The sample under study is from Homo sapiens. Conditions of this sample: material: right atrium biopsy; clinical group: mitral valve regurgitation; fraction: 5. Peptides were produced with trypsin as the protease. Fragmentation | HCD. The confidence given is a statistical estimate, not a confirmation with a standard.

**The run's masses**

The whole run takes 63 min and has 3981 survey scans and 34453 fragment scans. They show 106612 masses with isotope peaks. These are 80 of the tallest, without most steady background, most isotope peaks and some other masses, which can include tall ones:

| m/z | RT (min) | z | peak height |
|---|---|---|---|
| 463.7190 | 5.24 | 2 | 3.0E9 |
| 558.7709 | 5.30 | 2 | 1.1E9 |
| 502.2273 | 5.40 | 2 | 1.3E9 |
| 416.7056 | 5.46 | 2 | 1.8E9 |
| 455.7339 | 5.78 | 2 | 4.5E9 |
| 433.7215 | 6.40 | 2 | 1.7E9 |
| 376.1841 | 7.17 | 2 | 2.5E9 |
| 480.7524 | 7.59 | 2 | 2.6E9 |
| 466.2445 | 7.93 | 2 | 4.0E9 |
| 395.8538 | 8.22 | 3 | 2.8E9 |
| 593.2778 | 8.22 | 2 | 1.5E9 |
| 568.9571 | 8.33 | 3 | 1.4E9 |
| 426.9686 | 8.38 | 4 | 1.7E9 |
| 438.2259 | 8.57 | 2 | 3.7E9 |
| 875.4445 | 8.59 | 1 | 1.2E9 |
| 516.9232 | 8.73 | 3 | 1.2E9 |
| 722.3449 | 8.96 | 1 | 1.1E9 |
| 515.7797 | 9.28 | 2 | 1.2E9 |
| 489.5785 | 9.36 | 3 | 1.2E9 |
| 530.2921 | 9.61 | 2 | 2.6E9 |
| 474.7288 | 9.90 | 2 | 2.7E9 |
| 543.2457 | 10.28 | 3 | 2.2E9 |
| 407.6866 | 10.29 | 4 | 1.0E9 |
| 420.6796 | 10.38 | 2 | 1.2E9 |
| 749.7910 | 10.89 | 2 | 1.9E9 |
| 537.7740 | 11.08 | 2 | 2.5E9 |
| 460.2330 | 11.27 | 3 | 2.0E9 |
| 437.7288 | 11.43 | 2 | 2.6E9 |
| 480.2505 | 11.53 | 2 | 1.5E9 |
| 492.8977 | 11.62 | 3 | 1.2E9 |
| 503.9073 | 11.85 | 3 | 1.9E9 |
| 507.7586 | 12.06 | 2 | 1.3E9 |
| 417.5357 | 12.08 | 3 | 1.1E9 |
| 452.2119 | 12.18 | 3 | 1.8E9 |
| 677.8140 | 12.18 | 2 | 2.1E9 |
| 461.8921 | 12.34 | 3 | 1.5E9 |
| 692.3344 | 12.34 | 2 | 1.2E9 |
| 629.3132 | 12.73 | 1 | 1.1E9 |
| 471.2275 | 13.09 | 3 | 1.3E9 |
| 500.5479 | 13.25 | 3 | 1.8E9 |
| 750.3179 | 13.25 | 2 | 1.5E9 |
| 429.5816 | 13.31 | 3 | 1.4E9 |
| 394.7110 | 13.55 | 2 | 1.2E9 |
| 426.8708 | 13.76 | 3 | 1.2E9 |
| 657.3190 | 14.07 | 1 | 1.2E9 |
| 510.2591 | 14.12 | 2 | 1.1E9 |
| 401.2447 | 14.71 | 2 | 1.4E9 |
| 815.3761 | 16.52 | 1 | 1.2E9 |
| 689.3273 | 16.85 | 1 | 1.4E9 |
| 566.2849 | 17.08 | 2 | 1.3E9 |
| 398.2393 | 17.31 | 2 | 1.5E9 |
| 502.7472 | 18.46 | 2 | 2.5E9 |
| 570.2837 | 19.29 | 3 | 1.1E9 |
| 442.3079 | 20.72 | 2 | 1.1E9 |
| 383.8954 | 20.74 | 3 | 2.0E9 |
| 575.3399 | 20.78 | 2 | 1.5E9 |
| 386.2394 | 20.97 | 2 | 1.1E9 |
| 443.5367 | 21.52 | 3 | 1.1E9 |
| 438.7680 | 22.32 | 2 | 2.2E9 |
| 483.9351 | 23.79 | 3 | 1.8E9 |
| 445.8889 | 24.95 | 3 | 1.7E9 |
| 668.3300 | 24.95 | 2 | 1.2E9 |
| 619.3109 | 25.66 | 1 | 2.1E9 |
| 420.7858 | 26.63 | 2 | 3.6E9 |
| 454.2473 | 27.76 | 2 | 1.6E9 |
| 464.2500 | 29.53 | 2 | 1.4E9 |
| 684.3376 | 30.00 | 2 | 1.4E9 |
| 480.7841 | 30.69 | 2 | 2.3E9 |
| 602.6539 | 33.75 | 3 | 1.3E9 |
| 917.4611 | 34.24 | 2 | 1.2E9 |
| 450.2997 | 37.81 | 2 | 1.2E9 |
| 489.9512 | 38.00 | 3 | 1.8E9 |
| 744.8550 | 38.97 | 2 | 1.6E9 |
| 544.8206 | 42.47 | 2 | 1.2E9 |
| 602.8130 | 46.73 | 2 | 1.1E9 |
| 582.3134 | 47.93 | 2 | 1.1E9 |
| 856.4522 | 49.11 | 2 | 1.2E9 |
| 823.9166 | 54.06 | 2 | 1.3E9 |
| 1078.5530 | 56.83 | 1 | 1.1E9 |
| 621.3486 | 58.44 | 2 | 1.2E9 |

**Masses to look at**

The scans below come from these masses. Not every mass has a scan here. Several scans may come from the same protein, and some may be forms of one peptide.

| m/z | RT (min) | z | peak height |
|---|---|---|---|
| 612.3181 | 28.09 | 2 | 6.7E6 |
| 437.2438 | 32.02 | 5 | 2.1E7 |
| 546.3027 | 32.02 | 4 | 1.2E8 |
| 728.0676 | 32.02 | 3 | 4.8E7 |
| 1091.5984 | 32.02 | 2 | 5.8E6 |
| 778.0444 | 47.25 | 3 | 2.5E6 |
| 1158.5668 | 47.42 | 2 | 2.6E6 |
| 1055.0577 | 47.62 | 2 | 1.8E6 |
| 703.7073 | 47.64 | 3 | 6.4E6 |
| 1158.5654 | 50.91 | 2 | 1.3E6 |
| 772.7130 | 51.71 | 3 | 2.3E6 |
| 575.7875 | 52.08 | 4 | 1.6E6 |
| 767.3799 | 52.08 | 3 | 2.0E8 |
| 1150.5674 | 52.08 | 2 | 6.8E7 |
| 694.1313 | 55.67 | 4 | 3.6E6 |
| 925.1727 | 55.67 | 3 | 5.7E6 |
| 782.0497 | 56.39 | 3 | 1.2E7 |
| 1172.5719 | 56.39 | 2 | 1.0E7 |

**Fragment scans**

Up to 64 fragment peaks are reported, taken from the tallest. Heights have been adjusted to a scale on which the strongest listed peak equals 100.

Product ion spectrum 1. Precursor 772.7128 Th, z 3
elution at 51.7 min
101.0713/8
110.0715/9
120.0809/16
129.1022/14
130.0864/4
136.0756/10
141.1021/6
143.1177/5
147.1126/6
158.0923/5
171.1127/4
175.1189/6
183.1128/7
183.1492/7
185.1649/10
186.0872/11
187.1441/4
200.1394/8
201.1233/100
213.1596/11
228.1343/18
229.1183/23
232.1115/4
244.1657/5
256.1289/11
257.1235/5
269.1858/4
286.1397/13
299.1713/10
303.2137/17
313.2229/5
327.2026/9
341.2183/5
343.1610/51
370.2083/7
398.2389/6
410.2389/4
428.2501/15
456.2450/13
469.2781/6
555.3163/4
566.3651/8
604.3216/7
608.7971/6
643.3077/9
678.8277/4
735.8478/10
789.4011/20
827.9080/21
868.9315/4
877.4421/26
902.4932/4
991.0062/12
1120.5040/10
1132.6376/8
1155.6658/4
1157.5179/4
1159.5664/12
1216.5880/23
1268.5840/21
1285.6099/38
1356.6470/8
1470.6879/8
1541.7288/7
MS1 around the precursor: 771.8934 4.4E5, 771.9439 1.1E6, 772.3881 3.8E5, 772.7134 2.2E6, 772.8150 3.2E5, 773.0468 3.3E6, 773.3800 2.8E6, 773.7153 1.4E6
Match: no reliable match

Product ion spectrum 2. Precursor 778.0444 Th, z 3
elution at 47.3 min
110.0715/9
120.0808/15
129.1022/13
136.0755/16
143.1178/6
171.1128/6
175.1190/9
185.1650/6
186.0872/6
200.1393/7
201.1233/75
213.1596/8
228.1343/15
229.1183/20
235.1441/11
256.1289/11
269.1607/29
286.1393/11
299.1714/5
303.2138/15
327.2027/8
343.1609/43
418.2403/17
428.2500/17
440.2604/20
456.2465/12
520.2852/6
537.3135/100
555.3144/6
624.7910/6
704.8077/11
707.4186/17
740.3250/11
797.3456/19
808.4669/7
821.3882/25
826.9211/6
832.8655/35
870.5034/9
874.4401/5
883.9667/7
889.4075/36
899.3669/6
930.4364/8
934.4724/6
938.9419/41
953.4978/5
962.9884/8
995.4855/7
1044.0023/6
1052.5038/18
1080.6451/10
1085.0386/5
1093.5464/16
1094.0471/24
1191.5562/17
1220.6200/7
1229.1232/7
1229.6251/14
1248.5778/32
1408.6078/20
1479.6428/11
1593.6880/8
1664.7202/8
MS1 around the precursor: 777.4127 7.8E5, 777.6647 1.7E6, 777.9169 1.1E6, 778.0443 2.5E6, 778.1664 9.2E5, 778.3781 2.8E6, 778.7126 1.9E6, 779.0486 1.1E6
Match: DLGGIVLANAC(cam)GPC(cam)IGQW(diox)DRK - 85%
Protein: Aconitate hydratase, mitochondrial (ACO2, Q99798)
Assignments:
- 201.1233: a2
- 343.1609: b4
- 938.9419: y16++
- 889.4075: y15++
- 832.8655: y14++
- 1248.5778: y10
- 821.3882: y6
- 1408.6078: y11
- 229.1183: b2
- 797.3456: y13++
- 1052.5038: y19++
- 1191.5562: y9
- 418.2403: y3
- 428.2500: a5
- 303.2138: y2
- 228.1343: internal-LGG
- 129.1022: y1-H2O
- 456.2465: b5
- 704.8077: y11++
- 1479.6428: y12
- 286.1393: b3
- 740.3250: y12++
- 1593.6880: y13
- 213.1596: internal-IV
- 327.2027: internal-GGIV
- 1664.7202: y14
- 930.4364: y16-NH3++
- 995.4855: y17++
- 185.1650: internal-IV-CO
- 143.1178: internal-LG-CO
- 624.7910: y10++
- 555.3144: b6
- 171.1128: internal-LG
- 186.0872: internal-AN
- 934.4724: y7
- 299.1714: internal-LAN

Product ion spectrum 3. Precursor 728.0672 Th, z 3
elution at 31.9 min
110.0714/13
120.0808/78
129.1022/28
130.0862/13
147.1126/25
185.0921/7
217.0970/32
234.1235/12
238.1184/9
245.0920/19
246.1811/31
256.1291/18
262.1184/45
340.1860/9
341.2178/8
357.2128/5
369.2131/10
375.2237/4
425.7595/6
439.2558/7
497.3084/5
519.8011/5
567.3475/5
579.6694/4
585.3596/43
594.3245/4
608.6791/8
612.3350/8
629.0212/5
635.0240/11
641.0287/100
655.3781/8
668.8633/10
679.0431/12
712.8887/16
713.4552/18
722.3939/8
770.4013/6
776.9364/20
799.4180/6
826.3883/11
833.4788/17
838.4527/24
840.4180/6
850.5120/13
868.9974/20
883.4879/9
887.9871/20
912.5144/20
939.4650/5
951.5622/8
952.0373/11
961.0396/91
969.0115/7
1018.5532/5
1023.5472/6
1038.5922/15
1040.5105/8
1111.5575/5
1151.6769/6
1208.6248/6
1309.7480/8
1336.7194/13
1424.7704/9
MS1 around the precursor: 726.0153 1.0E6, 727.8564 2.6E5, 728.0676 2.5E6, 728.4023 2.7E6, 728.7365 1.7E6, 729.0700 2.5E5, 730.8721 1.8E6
Match: FNPSALKDSALSTHKPIEVK - 99%
Protein: Isoform 2 of LIM domain-binding protein 3 (LDB3, O75112-2) (or a close relative)
Assignments:
- 641.0287: y18+++
- 961.0396: y18++
- 120.0808: F immonium
- 262.1184: b2
- 585.3596: y5
- 246.1811: y2
- 129.1022: y1-H2O
- 147.1126: y1
- 868.9974: y16++
- 912.5144: y17++
- 776.9364: y14++
- 245.0920: b2-NH3
- 713.4552: y6
- 256.1291: internal-PSA
- 833.4788: y15++
- 712.8887: y13++
- 1038.5922: y9
- 110.0714: H immonium
- 850.5120: y7
- 130.0862: y1-NH3
- 234.1235: a2
- 679.0431: y19+++
- 952.0373: y18-H2O++
- 369.2131: internal-PSAL
- 1424.7704: y13
- 238.1184: internal-PSA-H2O
- 340.1860: internal-PIE
- 655.3781: y12++
- 951.5622: y8
- 722.3939: precursor-NH3+++
- 612.3350: internal-PSALKD
- 608.6791: y17+++
- 1309.7480: y12
- 439.2558: internal-PIEV
- 185.0921: internal-PS
- 969.0115: b18++
- 425.7595: y7++
- 1151.6769: y10
- 799.4180: b15++
- 567.3475: y5-H2O
- 519.8011: y9++
- 357.2128: y3-H2O
- 497.3084: internal-PSALK
- 375.2237: y3

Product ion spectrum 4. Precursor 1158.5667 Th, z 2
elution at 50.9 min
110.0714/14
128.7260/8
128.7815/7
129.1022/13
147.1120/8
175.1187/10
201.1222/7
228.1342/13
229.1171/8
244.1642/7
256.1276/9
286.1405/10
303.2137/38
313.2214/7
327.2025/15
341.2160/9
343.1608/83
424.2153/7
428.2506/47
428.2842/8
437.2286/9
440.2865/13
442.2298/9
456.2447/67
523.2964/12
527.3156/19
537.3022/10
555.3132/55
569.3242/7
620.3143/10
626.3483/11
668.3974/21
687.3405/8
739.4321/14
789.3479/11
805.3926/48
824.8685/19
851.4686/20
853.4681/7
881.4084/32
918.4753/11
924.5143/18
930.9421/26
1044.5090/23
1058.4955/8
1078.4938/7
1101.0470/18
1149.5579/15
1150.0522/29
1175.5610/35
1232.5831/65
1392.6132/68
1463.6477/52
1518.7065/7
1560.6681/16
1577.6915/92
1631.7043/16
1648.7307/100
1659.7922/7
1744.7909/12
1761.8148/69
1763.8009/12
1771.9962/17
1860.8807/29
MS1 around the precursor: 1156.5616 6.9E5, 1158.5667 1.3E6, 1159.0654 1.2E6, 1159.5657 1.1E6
Against scan 2, the neutral mass is about 15.99 Da lighter. Recurring here: that scan's b2, b3, b4, b5, b6 and y2. Shifted by that mass: that scan's y6 to 805.3926, y7 to 918.4753, y9 to 1175.5610, y10 to 1232.5831, y11 to 1392.6132.
Match: DLGGIVLANAC(cam)GPC(cam)IGQW(ox)DRK - 75%
Protein: Aconitate hydratase, mitochondrial (ACO2, Q99798), if the peptide is right
Assignments:
- 1648.7307: y14
- 1577.6915: y13
- 343.1608: b4
- 1761.8148: y15
- 1392.6132: y11
- 456.2447: b5
- 1232.5831: y10
- 555.3132: b6
- 1463.6477: y12
- 805.3926: y6
- 428.2506: a5
- 303.2137: y2
- 1175.5610: y9
- 881.4084: y15++
- 1150.0522: precursor-NH3++
- 1860.8807: y16
- 930.9421: y16++
- 1044.5090: y19++
- 668.3974: b7
- 527.3156: a6
- 824.8685: y14++
- 924.5143: b10
- 1101.0470: y20++
- 1631.7043: y14-NH3
- 1560.6681: y13-NH3
- 327.2025: internal-GGIV
- 1149.5579: precursor-H2O++
- 739.4321: b8
- 228.1342: internal-LGG
- 129.1022: y1-H2O
- 1744.7909: y15-NH3
- 789.3479: y13++
- 918.4753: y7
- 286.1405: b3
- 537.3022: b6-H2O
- 620.3143: y4
- 341.2160: internal-LGGI
- 147.1120: y1
- 229.1171: b2
- 201.1222: a2

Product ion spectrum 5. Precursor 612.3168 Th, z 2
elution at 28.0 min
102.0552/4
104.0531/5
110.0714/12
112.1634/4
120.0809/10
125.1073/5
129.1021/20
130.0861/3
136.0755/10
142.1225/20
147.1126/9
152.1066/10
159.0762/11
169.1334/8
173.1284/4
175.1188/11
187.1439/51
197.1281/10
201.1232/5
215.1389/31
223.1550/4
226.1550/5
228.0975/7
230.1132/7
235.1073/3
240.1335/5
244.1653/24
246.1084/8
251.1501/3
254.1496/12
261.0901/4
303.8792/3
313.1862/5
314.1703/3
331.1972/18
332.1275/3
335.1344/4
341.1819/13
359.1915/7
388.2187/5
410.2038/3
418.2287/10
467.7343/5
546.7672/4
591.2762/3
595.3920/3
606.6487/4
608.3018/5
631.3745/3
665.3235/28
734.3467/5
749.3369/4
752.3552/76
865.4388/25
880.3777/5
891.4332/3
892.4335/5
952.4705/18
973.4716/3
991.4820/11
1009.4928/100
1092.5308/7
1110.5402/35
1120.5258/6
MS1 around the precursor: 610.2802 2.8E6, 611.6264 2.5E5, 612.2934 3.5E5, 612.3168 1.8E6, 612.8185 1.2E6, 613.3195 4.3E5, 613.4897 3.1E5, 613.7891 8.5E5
Match: LTGSLSGW(kyn)SSPK - 90%
Protein: Aconitate hydratase, mitochondrial (ACO2, Q99798)
Assignments:
- 1009.4928: y10
- 752.3552: y7
- 187.1439: a2
- 1110.5402: y11
- 215.1389: b2
- 665.3235: y6
- 865.4388: y8
- 244.1653: y2
- 129.1021: y1-H2O
- 952.4705: y9
- 331.1972: y3
- 341.1819: b4-H2O
- 254.1496: b3-H2O
- 159.0762: internal-TG
- 991.4820: y10-H2O
- 197.1281: b2-H2O
- 418.2287: y4
- 147.1126: y1
- 246.1084: internal-TGS
- 359.1915: b4
- 1092.5308: y11-H2O
- 228.0975: internal-TGS-H2O
- 313.1862: y3-H2O
- 608.3018: y5
- 734.3467: y7-H2O
- 467.7343: y9-H2O++
- 226.1550: y2-H2O
- 201.1232: internal-SL
- 335.1344: internal-SGW(kyn)
- 173.1284: internal-SL-CO
- 546.7672: y11-H2O++
- 591.2762: y5-NH3
- 130.0861: y1-NH3
- 314.1703: y3-NH3

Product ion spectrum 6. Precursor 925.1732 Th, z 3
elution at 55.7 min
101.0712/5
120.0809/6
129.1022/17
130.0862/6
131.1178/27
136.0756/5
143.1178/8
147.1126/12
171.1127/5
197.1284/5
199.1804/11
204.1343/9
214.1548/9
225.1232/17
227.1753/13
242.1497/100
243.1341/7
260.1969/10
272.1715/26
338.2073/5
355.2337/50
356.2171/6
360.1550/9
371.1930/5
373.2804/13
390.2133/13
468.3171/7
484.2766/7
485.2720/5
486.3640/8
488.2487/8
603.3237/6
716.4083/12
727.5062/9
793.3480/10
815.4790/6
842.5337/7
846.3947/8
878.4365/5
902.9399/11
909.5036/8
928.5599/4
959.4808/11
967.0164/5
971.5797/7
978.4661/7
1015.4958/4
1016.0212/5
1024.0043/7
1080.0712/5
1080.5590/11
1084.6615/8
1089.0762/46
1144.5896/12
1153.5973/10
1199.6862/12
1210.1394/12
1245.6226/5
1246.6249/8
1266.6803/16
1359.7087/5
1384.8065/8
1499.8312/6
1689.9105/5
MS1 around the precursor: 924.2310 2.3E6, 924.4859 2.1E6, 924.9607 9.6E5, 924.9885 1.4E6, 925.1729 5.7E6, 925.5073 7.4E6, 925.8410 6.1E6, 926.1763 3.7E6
Match: LQLLEPFDKW(kyn)DGKDLEDLQILIK - 90%
Protein: Aconitate hydratase, mitochondrial (ACO2, Q99798)
Assignments:
- 242.1497: b2
- 355.2337: b3
- 1089.0762: y18++
- 225.1232: b2-NH3
- 129.1022: y1-H2O
- 1266.6803: y21++
- 373.2804: y3
- 227.1753: internal-LL
- 147.1126: y1
- 1199.6862: y10
- 1210.1394: y20++
- 199.1804: internal-LL-CO
- 260.1969: y2
- 1153.5973: y19++
- 793.3480: internal-PFDKW(kyn)D
- 727.5062: y6
- 360.1550: internal-PFD
- 214.1548: a2
- 909.5036: y15++
- 1384.8065: y12
- 1084.6615: y9
- 486.3640: y4
- 488.2487: internal-PFDK
- 243.1341: internal-LE
- 484.2766: internal-QLLE
- 842.5337: y7
- 971.5797: y8
- 1024.0043: b17++
- 468.3171: b4
- 120.0809: F immonium
- 356.2171: internal-LLE
- 130.0862: y1-NH3
- 1499.8312: y13
- 967.0164: y16++
- 101.0712: Q immonium
- 1080.0712: y18-H2O++
- 338.2073: b3-NH3
- 1689.9105: y14
- 1015.4958: b17-NH3++

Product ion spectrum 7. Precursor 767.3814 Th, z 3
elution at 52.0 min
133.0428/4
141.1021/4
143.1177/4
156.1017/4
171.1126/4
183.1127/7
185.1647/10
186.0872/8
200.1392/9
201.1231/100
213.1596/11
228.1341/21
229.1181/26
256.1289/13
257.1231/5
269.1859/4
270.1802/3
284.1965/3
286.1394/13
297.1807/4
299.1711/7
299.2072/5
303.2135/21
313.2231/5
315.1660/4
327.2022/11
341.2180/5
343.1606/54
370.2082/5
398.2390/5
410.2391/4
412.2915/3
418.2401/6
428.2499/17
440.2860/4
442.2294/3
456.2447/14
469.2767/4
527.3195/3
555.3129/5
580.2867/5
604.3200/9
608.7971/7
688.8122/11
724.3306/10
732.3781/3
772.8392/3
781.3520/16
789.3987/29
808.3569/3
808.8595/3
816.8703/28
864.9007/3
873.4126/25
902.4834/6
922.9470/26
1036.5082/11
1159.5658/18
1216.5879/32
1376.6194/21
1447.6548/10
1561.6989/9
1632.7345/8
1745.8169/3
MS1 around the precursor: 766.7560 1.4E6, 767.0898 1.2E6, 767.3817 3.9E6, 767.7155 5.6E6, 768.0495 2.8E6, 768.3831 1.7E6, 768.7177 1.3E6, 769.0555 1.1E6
Relative to scan 2, this peptide measures about 31.99 Da lighter. The peaks in common include scan 2's b2, b3, b4, b5, b6, y2 and y3. Moved by the same mass, divided by the ion's charge: scan 2's y6 to 789.3987, y7 to 902.4834, y9 to 1159.5658, y10 to 1216.5879, y10++ to 608.7971.
Match: DLGGIVLANAC(cam)GPC(cam)IGQWDRK - 99%
Protein: Aconitate hydratase, mitochondrial (ACO2, Q99798)
Assignments:
- 201.1231: a2
- 343.1606: b4
- 1216.5879: y10
- 789.3987: y6
- 816.8703: y14++
- 922.9470: y16++
- 229.1181: b2
- 873.4126: y15++
- 228.1341: internal-LGG
- 1376.6194: y11
- 303.2135: y2
- 1159.5658: y9
- 428.2499: a5
- 781.3520: y13++
- 456.2447: b5
- 286.1394: b3
- 688.8122: y11++
- 213.1596: internal-IV
- 1036.5082: y19++
- 327.2022: internal-GGIV
- 724.3306: y12++
- 1447.6548: y12
- 185.1647: internal-IV-CO
- 604.3200: y4
- 1561.6989: y13
- 1632.7345: y14
- 186.0872: internal-AN
- 299.1711: internal-LAN
- 608.7971: y10++
- 902.4834: y7
- 418.2401: y3
- 257.1231: internal-ANA
- 370.2082: internal-LANA
- 341.2180: internal-LGGI
- 398.2390: internal-VLAN
- 555.3129: b6
- 580.2867: y9++
- 171.1126: internal-LG
- 143.1177: internal-LG-CO
- 133.0428: C(cam) immonium
- 315.1660: a4
- 772.8392: y13-NH3++
- 732.3781: y5
- 270.1802: internal-GIV
- 808.8595: y14-NH3++ 13C
- 1745.8169: y15
- 284.1965: internal-VLA
- 808.3569: y14-NH3++
- 864.9007: y15-NH3++
- 527.3195: a6

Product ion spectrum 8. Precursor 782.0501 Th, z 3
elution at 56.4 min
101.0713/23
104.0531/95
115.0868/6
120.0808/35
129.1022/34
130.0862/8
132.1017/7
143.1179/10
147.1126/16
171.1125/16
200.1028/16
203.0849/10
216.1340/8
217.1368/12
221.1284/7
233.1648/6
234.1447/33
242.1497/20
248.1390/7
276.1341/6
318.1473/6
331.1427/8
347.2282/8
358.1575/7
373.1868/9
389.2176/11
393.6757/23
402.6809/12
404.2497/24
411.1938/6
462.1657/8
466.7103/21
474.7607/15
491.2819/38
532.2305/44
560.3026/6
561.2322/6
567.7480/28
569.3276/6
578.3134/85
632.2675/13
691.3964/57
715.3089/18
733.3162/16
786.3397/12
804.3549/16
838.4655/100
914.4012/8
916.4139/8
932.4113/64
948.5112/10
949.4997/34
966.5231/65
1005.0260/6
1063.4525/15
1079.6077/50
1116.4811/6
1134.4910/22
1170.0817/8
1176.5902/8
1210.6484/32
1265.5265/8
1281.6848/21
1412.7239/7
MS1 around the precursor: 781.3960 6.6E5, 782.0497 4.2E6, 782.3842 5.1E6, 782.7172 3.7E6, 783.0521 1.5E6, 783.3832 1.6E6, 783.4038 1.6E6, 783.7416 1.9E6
Match: VAM(ox)QDATAQMAMLQFISSGLSK - 99%
Protein: Aconitate hydratase, mitochondrial (ACO2, Q99798)
Assignments:
- 838.4655: y8
- 104.0531: M immonium
- 578.3134: y6
- 966.5231: y9
- 932.4113: b9
- 691.3964: y7
- 1079.6077: y10
- 491.2819: y5
- 120.0808: F immonium
- 129.1022: y1-H2O
- 949.4997: y9-NH3
- 234.1447: y2
- 1210.6484: y11
- 404.2497: y4
- 101.0713: Q immonium
- 1134.4910: b11
- 1281.6848: y12
- 242.1497: internal-LQ
- 715.3089: b7-H2O
- 200.1028: internal-AQ
- 733.3162: b7
- 147.1126: y1
- 804.3549: b8
- 171.1125: b2
- 1063.4525: b10
- 474.7607: y9-H2O++
- 632.2675: b6
- 786.3397: b8-H2O
- 389.2176: internal-LQF
- 948.5112: y9-H2O
- 203.0849: internal-MA
- 143.1179: a2
- 373.1868: internal-MLQ
- 1265.5265: b12
- 347.2282: y3
- 331.1427: internal-AQM
- 216.1340: y2-H2O
- 462.1657: internal-AM(ox)QD
- 130.0862: y1-NH3
- 914.4012: b9-H2O
- 1412.7239: y13
- 248.1390: internal-QF-CO
- 560.3026: y6-H2O
- 276.1341: internal-QF
- 318.1473: b3
- 1116.4811: b11-H2O
- 561.2322: b5

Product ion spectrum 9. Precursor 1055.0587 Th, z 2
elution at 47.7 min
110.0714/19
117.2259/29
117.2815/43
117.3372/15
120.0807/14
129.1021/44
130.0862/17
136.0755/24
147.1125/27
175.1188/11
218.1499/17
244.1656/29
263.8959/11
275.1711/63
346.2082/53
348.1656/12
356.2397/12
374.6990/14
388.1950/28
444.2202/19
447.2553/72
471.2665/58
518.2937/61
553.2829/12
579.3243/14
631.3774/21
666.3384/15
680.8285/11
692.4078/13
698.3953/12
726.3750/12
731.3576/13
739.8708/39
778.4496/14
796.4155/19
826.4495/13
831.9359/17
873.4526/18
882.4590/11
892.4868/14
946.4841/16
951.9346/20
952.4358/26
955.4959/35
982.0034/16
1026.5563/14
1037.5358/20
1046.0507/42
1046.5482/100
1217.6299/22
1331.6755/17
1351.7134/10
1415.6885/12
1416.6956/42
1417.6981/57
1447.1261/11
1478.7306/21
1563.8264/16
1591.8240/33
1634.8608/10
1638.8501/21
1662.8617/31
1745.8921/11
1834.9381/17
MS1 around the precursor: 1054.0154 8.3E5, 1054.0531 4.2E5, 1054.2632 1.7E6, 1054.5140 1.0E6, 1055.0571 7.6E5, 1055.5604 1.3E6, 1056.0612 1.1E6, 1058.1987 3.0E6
Match: RAKDINQEVYNFLATAGAK - 99%
Protein: Aconitate hydratase, mitochondrial (ACO2, Q99798)
Assignments:
- 1046.5482: precursor-NH3++
- 447.2553: y5
- 275.1711: y3
- 518.2937: y6
- 471.2665: b4
- 346.2082: y4
- 129.1021: y1-H2O
- 1046.0507: precursor-H2O++
- 739.8708: b12++
- 955.4959: b8
- 1591.8240: b13
- 1662.8617: b14
- 147.1125: y1
- 136.0755: Y immonium
- 1217.6299: b10
- 1638.8501: y15
- 1478.7306: b12
- 631.3774: y7
- 1037.5358: b9-NH3
- 796.4155: b13++
- 873.4526: b15-H2O++
- 130.0862: y1-NH3
- 1834.9381: b16
- 1331.6755: b11
- 218.1499: y2
- 831.9359: b14++
- 946.4841: b17++
- 1563.8264: a13
- 982.0034: b18++
- 666.3384: b11++
- 778.4496: y8
- 892.4868: y9
- 120.0807: F immonium
- 826.4495: b7
- 731.3576: b12-NH3++
- 698.3953: b6
- 356.2397: b3
- 882.4590: b15++
- 1745.8921: b15-H2O
- 1634.8608: a14

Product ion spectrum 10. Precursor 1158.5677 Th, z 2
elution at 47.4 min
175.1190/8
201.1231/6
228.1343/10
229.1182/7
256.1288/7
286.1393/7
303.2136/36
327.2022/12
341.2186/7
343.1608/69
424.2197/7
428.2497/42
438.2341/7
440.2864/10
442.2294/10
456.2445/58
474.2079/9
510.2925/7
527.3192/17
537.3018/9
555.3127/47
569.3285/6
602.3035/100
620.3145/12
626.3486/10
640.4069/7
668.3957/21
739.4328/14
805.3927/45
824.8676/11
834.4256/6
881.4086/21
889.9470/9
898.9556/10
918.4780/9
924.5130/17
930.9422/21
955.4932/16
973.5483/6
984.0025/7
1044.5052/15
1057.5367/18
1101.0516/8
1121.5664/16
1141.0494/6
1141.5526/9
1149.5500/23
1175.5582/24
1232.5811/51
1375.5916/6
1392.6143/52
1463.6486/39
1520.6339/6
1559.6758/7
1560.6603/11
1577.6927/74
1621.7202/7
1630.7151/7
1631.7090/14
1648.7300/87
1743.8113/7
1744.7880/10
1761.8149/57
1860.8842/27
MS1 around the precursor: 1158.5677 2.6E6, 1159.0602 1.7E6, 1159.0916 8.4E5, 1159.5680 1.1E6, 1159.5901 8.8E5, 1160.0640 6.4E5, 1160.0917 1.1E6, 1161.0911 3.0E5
Against scan 7, the neutral mass is about 16.00 Da heavier. Shared peaks include scan 7's b2, b3, b4, b5, b6 and y2. Shifted by that mass: that scan's y4 to 620.3145, y6 to 805.3927, y7 to 918.4780, y9 to 1175.5582, y10 to 1232.5811.
Match: DLGGIVLANAC(cam)GPC(cam)IGQW(ox)DRK - 75%
Protein: Aconitate hydratase, mitochondrial (ACO2, Q99798), if the peptide is right
Assignments:
- 602.3035: y4-H2O
- 1648.7300: y14
- 1577.6927: y13
- 343.1608: b4
- 456.2445: b5
- 1761.8149: y15
- 1392.6143: y11
- 1232.5811: y10
- 555.3127: b6
- 805.3927: y6
- 428.2497: a5
- 1463.6486: y12
- 303.2136: y2
- 1860.8842: y16
- 1175.5582: y9
- 1149.5500: precursor-H2O++
- 881.4086: y15++
- 668.3957: b7
- 930.9422: y16++
- 527.3192: a6
- 924.5130: b10
- 1044.5052: y19++
- 1631.7090: y14-NH3
- 739.4328: b8
- 620.3145: y4
- 327.2022: internal-GGIV
- 1560.6603: y13-NH3
- 824.8676: y14++
- 228.1343: internal-LGG
- 1744.7880: y15-NH3
- 537.3018: b6-H2O
- 474.2079: internal-W(ox)DR
- 918.4780: y7
- 1101.0516: y20++
- 341.2186: internal-LGGI
- 1630.7151: y14-H2O
- 1743.8113: y15-H2O
- 1559.6758: y13-H2O
- 229.1182: b2
- 438.2341: b5-H2O
- 286.1393: b3
- 1375.5916: y11-NH3
- 201.1231: a2

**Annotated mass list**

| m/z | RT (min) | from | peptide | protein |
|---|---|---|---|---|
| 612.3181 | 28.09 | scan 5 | LTGSLSGW(kyn)SSPK | ACO2 |
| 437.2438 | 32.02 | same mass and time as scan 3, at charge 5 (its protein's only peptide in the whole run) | FNPSALKDSALSTHKPIEVK | LDB3 (or a close relative) (rests on one peptide) |
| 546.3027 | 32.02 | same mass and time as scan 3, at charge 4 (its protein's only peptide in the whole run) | FNPSALKDSALSTHKPIEVK | LDB3 (or a close relative) (rests on one peptide) |
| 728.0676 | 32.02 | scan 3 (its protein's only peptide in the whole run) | FNPSALKDSALSTHKPIEVK | LDB3 (or a close relative) (rests on one peptide) |
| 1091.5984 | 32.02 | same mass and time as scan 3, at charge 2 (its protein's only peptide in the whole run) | FNPSALKDSALSTHKPIEVK | LDB3 (or a close relative) (rests on one peptide) |
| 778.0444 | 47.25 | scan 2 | DLGGIVLANAC(cam)GPC(cam)IGQW(diox)DRK | ACO2 |
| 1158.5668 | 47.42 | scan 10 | DLGGIVLANAC(cam)GPC(cam)IGQW(ox)DRK (uncertain) | ACO2, if the peptide is right |
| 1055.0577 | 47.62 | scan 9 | RAKDINQEVYNFLATAGAK | ACO2 |
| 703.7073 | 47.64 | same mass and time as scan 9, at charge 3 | RAKDINQEVYNFLATAGAK | ACO2 |
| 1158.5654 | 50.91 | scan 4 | DLGGIVLANAC(cam)GPC(cam)IGQW(ox)DRK (uncertain) | ACO2, if the peptide is right |
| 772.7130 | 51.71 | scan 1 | no label | - |
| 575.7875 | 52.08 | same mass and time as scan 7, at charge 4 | DLGGIVLANAC(cam)GPC(cam)IGQWDRK | ACO2 |
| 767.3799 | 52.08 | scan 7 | DLGGIVLANAC(cam)GPC(cam)IGQWDRK | ACO2 |
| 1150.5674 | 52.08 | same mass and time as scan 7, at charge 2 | DLGGIVLANAC(cam)GPC(cam)IGQWDRK | ACO2 |
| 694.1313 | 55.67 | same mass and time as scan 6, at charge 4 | LQLLEPFDKW(kyn)DGKDLEDLQILIK | ACO2 |
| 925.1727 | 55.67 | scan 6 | LQLLEPFDKW(kyn)DGKDLEDLQILIK | ACO2 |
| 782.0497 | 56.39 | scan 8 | VAM(ox)QDATAQMAMLQFISSGLSK | ACO2 |
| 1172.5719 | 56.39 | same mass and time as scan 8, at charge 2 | VAM(ox)QDATAQMAMLQFISSGLSK | ACO2 |

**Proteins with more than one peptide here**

- Scans 2, 5, 6, 7, 8 and 9: 5 peptides of Aconitate hydratase, mitochondrial (ACO2, Q99798). These scans cover residues 96-117, 142-160, 234-245, 438-458 and 565-587 of its 780 residues. Scans 4 and 10 may belong here too.